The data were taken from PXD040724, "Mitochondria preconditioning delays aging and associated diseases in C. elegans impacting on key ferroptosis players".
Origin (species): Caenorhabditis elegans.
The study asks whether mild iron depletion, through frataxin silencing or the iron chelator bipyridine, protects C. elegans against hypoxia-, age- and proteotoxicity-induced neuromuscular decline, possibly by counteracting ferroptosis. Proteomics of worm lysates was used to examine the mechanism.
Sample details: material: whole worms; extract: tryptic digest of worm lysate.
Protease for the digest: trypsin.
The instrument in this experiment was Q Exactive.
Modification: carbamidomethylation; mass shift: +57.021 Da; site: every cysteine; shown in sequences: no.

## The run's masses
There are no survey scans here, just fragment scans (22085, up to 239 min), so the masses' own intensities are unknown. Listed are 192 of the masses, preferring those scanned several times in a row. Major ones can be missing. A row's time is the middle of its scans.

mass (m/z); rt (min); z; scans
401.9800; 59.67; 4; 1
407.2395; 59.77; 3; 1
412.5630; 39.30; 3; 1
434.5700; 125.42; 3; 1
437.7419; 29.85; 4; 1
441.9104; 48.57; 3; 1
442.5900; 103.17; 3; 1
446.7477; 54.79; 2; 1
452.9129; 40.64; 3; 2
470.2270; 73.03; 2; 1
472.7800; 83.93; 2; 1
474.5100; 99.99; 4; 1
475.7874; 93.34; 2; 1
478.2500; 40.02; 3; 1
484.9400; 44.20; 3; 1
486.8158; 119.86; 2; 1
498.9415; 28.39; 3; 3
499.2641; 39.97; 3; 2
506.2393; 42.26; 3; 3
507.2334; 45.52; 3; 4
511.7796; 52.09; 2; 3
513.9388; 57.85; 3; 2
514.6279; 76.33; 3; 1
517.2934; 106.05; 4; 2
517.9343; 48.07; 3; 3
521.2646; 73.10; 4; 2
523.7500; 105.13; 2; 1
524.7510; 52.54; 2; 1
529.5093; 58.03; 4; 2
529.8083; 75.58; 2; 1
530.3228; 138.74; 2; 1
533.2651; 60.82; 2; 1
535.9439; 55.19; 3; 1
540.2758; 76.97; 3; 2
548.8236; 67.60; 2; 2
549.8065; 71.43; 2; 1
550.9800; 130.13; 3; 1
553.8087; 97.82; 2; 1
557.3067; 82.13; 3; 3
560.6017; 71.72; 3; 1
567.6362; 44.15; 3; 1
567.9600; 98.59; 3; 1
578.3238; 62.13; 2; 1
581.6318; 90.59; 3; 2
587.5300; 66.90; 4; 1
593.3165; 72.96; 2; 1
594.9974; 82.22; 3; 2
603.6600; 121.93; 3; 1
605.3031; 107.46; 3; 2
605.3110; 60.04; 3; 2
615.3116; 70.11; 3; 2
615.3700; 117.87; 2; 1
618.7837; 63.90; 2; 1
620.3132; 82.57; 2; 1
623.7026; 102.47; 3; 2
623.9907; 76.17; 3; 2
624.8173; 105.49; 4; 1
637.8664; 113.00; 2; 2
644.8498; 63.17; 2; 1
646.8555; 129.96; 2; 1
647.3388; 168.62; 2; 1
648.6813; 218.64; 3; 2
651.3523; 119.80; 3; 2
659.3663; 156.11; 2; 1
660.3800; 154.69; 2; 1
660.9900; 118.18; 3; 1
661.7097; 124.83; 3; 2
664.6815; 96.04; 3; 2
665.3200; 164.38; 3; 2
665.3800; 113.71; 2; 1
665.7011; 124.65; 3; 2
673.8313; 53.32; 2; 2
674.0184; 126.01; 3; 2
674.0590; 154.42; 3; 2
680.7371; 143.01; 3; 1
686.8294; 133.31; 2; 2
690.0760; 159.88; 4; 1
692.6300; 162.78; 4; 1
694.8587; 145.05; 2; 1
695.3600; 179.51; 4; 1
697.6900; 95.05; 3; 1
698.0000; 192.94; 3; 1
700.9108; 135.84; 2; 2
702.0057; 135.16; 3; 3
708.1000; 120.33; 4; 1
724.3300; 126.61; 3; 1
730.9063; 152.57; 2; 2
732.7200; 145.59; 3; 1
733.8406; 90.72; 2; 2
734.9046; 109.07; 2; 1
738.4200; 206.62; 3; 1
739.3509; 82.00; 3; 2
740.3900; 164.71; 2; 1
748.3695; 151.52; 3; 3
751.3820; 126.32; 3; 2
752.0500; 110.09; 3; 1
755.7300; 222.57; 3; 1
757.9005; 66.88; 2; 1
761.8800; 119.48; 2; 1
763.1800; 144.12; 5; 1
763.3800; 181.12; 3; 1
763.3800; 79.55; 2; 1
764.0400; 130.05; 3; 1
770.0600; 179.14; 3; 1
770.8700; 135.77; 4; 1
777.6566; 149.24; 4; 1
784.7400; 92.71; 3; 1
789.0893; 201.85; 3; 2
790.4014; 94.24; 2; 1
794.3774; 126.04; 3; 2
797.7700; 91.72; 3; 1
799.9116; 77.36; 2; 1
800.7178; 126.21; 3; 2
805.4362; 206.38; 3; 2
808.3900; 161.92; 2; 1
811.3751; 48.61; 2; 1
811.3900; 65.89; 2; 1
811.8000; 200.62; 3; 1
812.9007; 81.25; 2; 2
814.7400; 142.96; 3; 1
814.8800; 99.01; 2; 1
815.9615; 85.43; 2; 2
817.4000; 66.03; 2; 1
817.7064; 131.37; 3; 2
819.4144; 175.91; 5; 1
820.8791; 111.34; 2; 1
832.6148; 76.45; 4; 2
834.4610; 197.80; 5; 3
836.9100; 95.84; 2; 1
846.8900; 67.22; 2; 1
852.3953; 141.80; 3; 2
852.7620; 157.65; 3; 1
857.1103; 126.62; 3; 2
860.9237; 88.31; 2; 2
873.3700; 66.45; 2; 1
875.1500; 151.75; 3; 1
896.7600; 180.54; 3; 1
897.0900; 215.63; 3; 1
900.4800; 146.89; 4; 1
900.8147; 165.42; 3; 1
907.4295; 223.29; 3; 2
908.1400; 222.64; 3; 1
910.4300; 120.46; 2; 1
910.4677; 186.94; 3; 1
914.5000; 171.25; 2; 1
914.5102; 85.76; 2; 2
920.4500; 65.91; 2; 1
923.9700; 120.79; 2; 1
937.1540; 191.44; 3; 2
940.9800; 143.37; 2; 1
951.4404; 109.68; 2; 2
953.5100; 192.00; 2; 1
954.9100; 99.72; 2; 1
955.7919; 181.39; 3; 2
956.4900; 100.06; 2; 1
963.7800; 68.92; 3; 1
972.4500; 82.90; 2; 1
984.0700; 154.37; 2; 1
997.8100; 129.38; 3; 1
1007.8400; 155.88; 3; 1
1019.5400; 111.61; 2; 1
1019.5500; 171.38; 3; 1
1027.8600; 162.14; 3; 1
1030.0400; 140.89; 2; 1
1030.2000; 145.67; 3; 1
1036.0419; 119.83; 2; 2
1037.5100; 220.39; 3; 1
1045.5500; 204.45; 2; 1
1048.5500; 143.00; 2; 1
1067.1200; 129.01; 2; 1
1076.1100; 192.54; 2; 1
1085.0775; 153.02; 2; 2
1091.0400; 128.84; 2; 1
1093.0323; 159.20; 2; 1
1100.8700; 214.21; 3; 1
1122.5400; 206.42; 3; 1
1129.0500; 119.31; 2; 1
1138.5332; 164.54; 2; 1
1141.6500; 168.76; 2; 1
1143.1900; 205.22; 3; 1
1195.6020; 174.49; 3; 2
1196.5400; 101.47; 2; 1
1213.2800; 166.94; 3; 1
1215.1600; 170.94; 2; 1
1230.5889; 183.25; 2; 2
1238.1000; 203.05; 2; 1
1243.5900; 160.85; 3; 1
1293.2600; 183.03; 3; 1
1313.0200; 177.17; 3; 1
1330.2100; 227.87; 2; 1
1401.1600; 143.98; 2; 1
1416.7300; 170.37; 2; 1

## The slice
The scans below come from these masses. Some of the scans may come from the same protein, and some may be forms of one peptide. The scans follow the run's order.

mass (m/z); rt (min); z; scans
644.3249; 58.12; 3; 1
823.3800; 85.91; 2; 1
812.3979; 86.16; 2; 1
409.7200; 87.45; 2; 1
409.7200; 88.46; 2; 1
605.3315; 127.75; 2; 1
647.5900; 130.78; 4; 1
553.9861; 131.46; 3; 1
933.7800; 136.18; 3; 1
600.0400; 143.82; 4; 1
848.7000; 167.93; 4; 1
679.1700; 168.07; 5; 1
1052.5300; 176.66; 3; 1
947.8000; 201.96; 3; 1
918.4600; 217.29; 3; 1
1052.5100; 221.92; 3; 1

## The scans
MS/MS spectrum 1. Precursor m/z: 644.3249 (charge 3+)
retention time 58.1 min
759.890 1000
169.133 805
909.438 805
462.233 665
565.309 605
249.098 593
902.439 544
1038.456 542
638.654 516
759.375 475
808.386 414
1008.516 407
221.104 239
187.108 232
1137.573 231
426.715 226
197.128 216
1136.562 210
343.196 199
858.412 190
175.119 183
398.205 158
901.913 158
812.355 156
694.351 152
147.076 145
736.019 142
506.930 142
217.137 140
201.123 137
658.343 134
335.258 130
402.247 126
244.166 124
Ions assigned: 175.119 (y1); 402.247 (y3); 565.309 (y4); 694.351 (y5); 808.386 (y6); 909.438 (y7); 1008.516 (y8); 1136.562 (y10); 658.343 (b6); 398.205 (b7^2); 426.715 (b8^2); 462.233 (b9^2); 221.104 (b4-NH3^2); 638.654 (precursor-NH3^3); 201.123 (int(LS)); 1137.573 (y10 isotope)
Best hit: KDDVLSHGAVTNEYLNR (99%)
Source protein: glutamate synthase (NADH) (CELE_W07E11.1, K8F7V7)

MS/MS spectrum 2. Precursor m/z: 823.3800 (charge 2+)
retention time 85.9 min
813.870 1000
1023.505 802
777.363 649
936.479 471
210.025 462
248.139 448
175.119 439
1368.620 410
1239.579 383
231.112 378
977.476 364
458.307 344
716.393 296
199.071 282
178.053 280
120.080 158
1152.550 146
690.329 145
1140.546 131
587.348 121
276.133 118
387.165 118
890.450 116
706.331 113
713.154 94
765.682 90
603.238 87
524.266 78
Ions assigned: 175.119 (y1); 706.331 (y6); 777.363 (y7); 890.450 (y8); 977.476 (y9); 1140.546 (y10); 690.329 (y12-H2O^2); 231.112 (b2-H2O); 120.080 (immonium F)
Best hit: TFQEYSLASNMAQR (90%)
Source protein: glutamate synthase (NADH) (CELE_W07E11.1, K8F7V7)

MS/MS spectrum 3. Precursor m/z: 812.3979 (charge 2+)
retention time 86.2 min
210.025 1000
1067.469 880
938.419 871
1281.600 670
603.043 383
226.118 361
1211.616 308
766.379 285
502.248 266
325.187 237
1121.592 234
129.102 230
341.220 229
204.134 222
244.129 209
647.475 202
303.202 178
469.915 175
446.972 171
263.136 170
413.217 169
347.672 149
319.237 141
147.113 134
Ions assigned: 147.113 (y1); 204.134 (y2); 303.202 (y3); 766.379 (y7); 938.419 (y9); 1067.469 (y10); 1281.600 (y12); 244.129 (b3); 226.118 (b3-H2O); 325.187 (b4-H2O); 129.102 (a2)
Best hit: GVSVTLEGDANDYVGK (99%)
Source protein: glutamate synthase (NADH) (CELE_W07E11.1, K8F7V7)

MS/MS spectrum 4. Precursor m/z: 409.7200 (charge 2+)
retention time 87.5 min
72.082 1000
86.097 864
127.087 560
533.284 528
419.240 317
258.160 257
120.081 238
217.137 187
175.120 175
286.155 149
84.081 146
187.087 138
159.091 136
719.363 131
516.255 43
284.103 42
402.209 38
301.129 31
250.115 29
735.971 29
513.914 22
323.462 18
Ions assigned: 175.120 (y1); 419.240 (y3); 533.284 (y4); 402.209 (y3-NH3); 516.255 (y4-NH3); 86.097 (immonium L/I)
Best hit: GNINLMR via the M+1 peak (80%); else GN(+0.98)INLMR (10%)
Source protein: glutamate synthase (NADH) (CELE_W07E11.1, K8F7V7)

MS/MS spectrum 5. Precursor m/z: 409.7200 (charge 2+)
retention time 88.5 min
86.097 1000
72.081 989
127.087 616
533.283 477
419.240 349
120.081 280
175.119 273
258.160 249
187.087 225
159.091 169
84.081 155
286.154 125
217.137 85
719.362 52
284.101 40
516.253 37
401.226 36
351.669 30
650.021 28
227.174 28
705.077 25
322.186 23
Ions assigned: 175.119 (y1); 419.240 (y3); 533.283 (y4); 516.253 (y4-NH3); 86.097 (immonium L/I)
Best hit: GNINLMR via the M+1 peak (80%); else GN(+0.98)INLMR (10%)
Source protein: glutamate synthase (NADH) (CELE_W07E11.1, K8F7V7)

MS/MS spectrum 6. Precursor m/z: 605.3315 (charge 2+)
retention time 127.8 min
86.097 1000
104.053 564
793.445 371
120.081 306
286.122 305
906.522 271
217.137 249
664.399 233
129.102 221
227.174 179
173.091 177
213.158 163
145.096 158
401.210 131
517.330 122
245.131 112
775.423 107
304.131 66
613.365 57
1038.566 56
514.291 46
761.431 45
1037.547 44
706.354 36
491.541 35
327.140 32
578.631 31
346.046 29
Ions assigned: 517.330 (y5); 664.399 (y6); 793.445 (y7); 906.522 (y8); 173.091 (b2); 304.131 (b3); 129.102 (y1-H2O); 775.423 (y7-H2O); 286.122 (b3-H2O); 145.096 (a2); 217.137 (int(ML-CO)); 227.174 (int(IL)); 245.131 (int(ML)); 86.097 (immonium L/I); 104.053 (immonium M); 120.081 (immonium F)
Best hit: ATMLEFGSILK (99%)
Source protein: glutamate synthase (NADH) (CELE_W07E11.1, K8F7V7)

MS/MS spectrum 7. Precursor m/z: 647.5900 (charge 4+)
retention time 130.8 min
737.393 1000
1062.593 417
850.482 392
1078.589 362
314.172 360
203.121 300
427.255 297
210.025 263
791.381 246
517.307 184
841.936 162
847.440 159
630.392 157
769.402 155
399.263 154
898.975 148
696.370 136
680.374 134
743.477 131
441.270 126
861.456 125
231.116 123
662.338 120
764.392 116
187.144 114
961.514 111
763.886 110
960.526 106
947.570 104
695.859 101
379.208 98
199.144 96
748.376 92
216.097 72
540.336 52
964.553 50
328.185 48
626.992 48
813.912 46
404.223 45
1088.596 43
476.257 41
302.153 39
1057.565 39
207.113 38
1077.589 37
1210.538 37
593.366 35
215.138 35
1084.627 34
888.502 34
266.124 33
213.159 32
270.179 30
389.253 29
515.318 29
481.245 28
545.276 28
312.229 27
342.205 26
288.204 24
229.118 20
Ions assigned: 288.204 (y2); 748.376 (y6); 861.456 (y7); 960.526 (y8); 1088.596 (y9); 763.886 (y13^2); 841.936 (y15^2); 266.124 (b3); 379.208 (b4); 476.257 (b5); 662.338 (b6); 791.381 (b7); 481.245 (b9^2); 813.912 (b15^2); 961.514 (b18-H2O^2); 764.392 (y13^2 isotope)
Best hit: HAGLPWELGVAETHQVLTMNNLR via the M+1 peak (99%)
Source protein: glutamate synthase (NADH) (CELE_W07E11.1, K8F7V7)

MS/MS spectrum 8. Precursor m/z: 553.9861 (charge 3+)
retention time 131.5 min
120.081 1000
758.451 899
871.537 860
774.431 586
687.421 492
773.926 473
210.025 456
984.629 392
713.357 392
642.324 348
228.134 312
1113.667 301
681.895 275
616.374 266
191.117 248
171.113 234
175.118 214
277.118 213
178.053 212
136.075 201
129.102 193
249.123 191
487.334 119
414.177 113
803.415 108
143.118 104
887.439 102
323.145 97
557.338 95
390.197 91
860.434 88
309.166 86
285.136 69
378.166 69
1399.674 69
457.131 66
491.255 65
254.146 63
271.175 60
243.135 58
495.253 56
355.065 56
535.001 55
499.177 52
Ions assigned: 175.118 (y1); 487.334 (y4); 616.374 (y5); 687.421 (y6); 758.451 (y7); 871.537 (y8); 984.629 (y9); 1113.667 (y10); 557.338 (y10^2); 773.926 (y15^2); 171.113 (b2); 228.134 (b3); 143.118 (a2); 243.135 (int(EI)); 249.123 (int(TF)); 277.118 (int(FE)); 378.166 (int(TFE)); 120.081 (immonium F); 774.431 (y15^2 isotope)
Best hit: LGGATFEILAAEALKR (99%)
Source protein: glutamate synthase (NADH) (CELE_W07E11.1, K8F7V7)

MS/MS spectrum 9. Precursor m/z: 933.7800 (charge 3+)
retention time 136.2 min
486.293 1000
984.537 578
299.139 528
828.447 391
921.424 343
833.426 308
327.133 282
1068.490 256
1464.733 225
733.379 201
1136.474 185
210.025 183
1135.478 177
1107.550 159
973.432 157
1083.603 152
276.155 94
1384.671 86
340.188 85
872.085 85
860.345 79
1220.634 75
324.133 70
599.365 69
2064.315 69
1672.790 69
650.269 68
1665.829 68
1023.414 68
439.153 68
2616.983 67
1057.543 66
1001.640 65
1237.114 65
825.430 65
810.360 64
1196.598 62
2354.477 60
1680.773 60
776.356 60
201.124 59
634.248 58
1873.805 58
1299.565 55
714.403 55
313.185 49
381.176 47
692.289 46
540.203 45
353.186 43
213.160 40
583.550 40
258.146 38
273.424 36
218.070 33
Ions assigned: 276.155 (y2); 486.293 (y4); 714.403 (y6); 828.447 (y7); 984.537 (y9); 1083.603 (y10); 327.133 (b2); 1023.414 (b8); 1136.474 (b9); 1299.565 (b10); 258.146 (y2-H2O); 299.139 (a2); 201.124 (int(LS)); 340.188 (int(PIE))
Best hit: YYLTDDDHLYLSSEVGVNDIPIEK via the M+1 peak (90%)
Source protein: glutamate synthase (NADH) (CELE_W07E11.1, K8F7V7)

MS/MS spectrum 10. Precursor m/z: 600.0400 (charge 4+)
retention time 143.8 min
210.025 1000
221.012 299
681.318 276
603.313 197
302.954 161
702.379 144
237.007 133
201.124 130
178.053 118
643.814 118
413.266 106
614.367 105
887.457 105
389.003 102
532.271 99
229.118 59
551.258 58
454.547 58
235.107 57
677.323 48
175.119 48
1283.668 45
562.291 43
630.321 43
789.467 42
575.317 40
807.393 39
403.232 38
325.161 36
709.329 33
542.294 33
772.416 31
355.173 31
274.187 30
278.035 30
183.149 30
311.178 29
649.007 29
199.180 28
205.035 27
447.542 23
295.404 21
Ions assigned: 175.119 (y1); 274.187 (y2); 403.232 (y3); 532.271 (y4); 603.313 (y5); 702.379 (y6); 562.291 (b10^2); 643.814 (b11^2); 709.329 (b12^2); 235.107 (a2)
Best hit: FDGKPEHVVNYMFMVAEEVR (90%)
Source protein: glutamate synthase (NADH) (CELE_W07E11.1, K8F7V7)

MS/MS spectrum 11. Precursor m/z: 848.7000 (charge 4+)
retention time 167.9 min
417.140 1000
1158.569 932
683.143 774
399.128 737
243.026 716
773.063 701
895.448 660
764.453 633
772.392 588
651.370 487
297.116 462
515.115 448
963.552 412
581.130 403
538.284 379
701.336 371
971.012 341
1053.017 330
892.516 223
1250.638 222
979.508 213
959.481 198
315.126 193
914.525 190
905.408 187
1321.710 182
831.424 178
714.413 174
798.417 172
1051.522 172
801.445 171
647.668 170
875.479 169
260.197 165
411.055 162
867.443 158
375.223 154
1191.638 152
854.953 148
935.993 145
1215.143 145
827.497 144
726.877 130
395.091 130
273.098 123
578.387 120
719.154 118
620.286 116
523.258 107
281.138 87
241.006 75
Ions assigned: 260.197 (y2); 375.223 (y3); 538.284 (y4); 651.370 (y5); 764.453 (y6); 892.516 (y7); 963.552 (y8); 714.413 (b8); 827.497 (b9); 914.525 (b10); 935.993 (b18^2); 979.508 (b19^2); 772.392 (b22^3); 875.479 (y7-NH3)
Best hit: KSTAGVGLISPPPHHDIYSIEDLAQLIYDLK via the M+1 peak (90%)
Source protein: glutamate synthase (NADH) (CELE_W07E11.1, K8F7V7)

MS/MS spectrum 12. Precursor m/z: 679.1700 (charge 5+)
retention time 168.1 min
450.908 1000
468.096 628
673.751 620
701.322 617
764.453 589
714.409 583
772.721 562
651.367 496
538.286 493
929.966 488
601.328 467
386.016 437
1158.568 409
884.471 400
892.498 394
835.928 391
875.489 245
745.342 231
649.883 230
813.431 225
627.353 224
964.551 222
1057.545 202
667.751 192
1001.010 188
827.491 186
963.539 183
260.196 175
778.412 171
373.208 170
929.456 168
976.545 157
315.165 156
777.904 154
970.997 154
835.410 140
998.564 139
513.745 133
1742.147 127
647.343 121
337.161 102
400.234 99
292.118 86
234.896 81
Ions assigned: 260.196 (y2); 538.286 (y4); 651.367 (y5); 764.453 (y6); 892.498 (y7); 963.539 (y8); 601.328 (b7); 714.409 (b8); 827.491 (b9); 875.489 (y7-NH3); 970.997 (b19-NH3^2)
Best hit: KSTAGVGLISPPPHHDIYSIEDLAQLIYDLK via the M+1 peak (90%)
Source protein: glutamate synthase (NADH) (CELE_W07E11.1, K8F7V7)

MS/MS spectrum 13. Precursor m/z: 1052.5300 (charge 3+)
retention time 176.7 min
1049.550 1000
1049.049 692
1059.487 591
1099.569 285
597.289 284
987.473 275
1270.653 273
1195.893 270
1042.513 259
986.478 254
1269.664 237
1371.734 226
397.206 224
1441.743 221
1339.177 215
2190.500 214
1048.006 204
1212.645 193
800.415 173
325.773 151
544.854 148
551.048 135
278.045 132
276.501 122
Ions assigned: 397.206 (y3); 597.289 (y5); 986.478 (y8); 1099.569 (y9); 1212.645 (y10); 1269.664 (y11); 1441.743 (y13); 1049.049 (y19^2); 1059.487 (b10); 987.473 (y8 isotope); 1049.550 (y19^2 isotope)
Best hit: SVKEQDGSDLPPLGQYATGILFLEAESYK (90%)
Source protein: glutamate synthase (NADH) (CELE_W07E11.1, K8F7V7)

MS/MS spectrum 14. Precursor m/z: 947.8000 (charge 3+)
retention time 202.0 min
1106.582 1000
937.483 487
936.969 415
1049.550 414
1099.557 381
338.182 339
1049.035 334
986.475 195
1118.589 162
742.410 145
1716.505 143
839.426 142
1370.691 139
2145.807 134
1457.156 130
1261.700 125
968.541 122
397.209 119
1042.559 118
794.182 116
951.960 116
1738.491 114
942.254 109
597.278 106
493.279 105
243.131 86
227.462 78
Relative to scan 13, this peptide measures about 314.19 Da lighter. The peaks in common include scan 13's y3, y5, y8, y9 and y19^2.
Ions assigned: 397.209 (y3); 597.278 (y5); 839.426 (y7); 986.475 (y8); 1099.557 (y9); 1370.691 (y12); 1049.035 (y19^2)
Best hit: EQDGSDLPPLGQYATGILFLEAESYK (60%)
Source protein: glutamate synthase (NADH) (CELE_W07E11.1, K8F7V7), if the peptide is right

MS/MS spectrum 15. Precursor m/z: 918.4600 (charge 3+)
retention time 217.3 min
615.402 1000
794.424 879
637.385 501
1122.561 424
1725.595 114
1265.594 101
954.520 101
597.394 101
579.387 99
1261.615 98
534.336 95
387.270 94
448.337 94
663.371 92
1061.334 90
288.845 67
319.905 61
Ions assigned: 387.270 (y3); 534.336 (y4); 663.371 (y5); 794.424 (y6); 1122.561 (y9)
Best hit: LFPIVEEGLTDSGCLDNVMEFLVR (60%)
Source protein: glutamate synthase (NADH) (CELE_W07E11.1, K8F7V7), if the peptide is right

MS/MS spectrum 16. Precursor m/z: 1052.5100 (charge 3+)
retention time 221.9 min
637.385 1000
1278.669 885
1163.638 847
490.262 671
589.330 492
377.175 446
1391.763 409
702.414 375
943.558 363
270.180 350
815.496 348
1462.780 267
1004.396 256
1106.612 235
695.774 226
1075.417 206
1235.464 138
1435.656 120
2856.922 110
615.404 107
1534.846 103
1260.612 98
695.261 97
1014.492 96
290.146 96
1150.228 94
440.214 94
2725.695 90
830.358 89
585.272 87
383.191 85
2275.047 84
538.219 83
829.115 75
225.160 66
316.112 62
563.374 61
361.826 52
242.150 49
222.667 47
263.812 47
Ions assigned: 290.146 (y2); 377.175 (y3); 490.262 (y4); 589.330 (y5); 702.414 (y6); 815.496 (y7); 943.558 (y8); 1106.612 (y9); 1163.638 (y10); 1278.669 (y11); 1391.763 (y12); 1462.780 (y13); 270.180 (b3); 242.150 (int(QI)); 383.191 (int(PGLD))
Best hit: GLVPGLDAM(+15.99)CCVACTAALDGYQILVLSDR via the M+1 peak (85%)
Source protein: glutamate synthase (NADH) (CELE_W07E11.1, K8F7V7)

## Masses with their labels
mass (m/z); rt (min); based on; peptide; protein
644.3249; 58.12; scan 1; KDDVLSHGAVTNEYLNR; glutamate synthase (NADH) (K8F7V7)
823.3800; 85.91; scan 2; TFQEYSLASNMAQR; glutamate synthase (NADH) (K8F7V7)
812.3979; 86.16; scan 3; GVSVTLEGDANDYVGK; glutamate synthase (NADH) (K8F7V7)
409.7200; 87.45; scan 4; GNINLMR via the M+1 peak (uncertain); glutamate synthase (NADH) (K8F7V7)
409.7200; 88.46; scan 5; GNINLMR via the M+1 peak (uncertain); glutamate synthase (NADH) (K8F7V7)
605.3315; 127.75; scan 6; ATMLEFGSILK; glutamate synthase (NADH) (K8F7V7)
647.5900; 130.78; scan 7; HAGLPWELGVAETHQVLTMNNLR via the M+1 peak; glutamate synthase (NADH) (K8F7V7)
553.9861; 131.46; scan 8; LGGATFEILAAEALKR; glutamate synthase (NADH) (K8F7V7)
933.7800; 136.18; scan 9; YYLTDDDHLYLSSEVGVNDIPIEK via the M+1 peak; glutamate synthase (NADH) (K8F7V7)
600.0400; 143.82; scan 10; FDGKPEHVVNYMFMVAEEVR; glutamate synthase (NADH) (K8F7V7)
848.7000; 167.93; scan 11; KSTAGVGLISPPPHHDIYSIEDLAQLIYDLK via the M+1 peak; glutamate synthase (NADH) (K8F7V7)
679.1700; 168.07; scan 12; KSTAGVGLISPPPHHDIYSIEDLAQLIYDLK via the M+1 peak; glutamate synthase (NADH) (K8F7V7)
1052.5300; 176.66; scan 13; SVKEQDGSDLPPLGQYATGILFLEAESYK; glutamate synthase (NADH) (K8F7V7)
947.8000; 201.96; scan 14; EQDGSDLPPLGQYATGILFLEAESYK (uncertain); glutamate synthase (NADH) (K8F7V7), if the peptide is right
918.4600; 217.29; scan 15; LFPIVEEGLTDSGCLDNVMEFLVR (uncertain); glutamate synthase (NADH) (K8F7V7), if the peptide is right
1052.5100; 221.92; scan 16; GLVPGLDAM(+15.99)CCVACTAALDGYQILVLSDR via the M+1 peak; glutamate synthase (NADH) (K8F7V7)

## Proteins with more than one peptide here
- Scans 1, 2, 3, 4, 5, 6, 7, 8, 9, 10, 11, 12, 13 and 16: 12 peptides of glutamate synthase (NADH) (CELE_W07E11.1, K8F7V7). These scans cover residues 84-112, 264-270, 381-404, 457-473, 629-657, 795-810, 875-888, 1027-1057, 1109-1131, 1197-1216, 1248-1258 and 1358-1373 of its 2185 residues. Scans 14 and 15 may belong here too.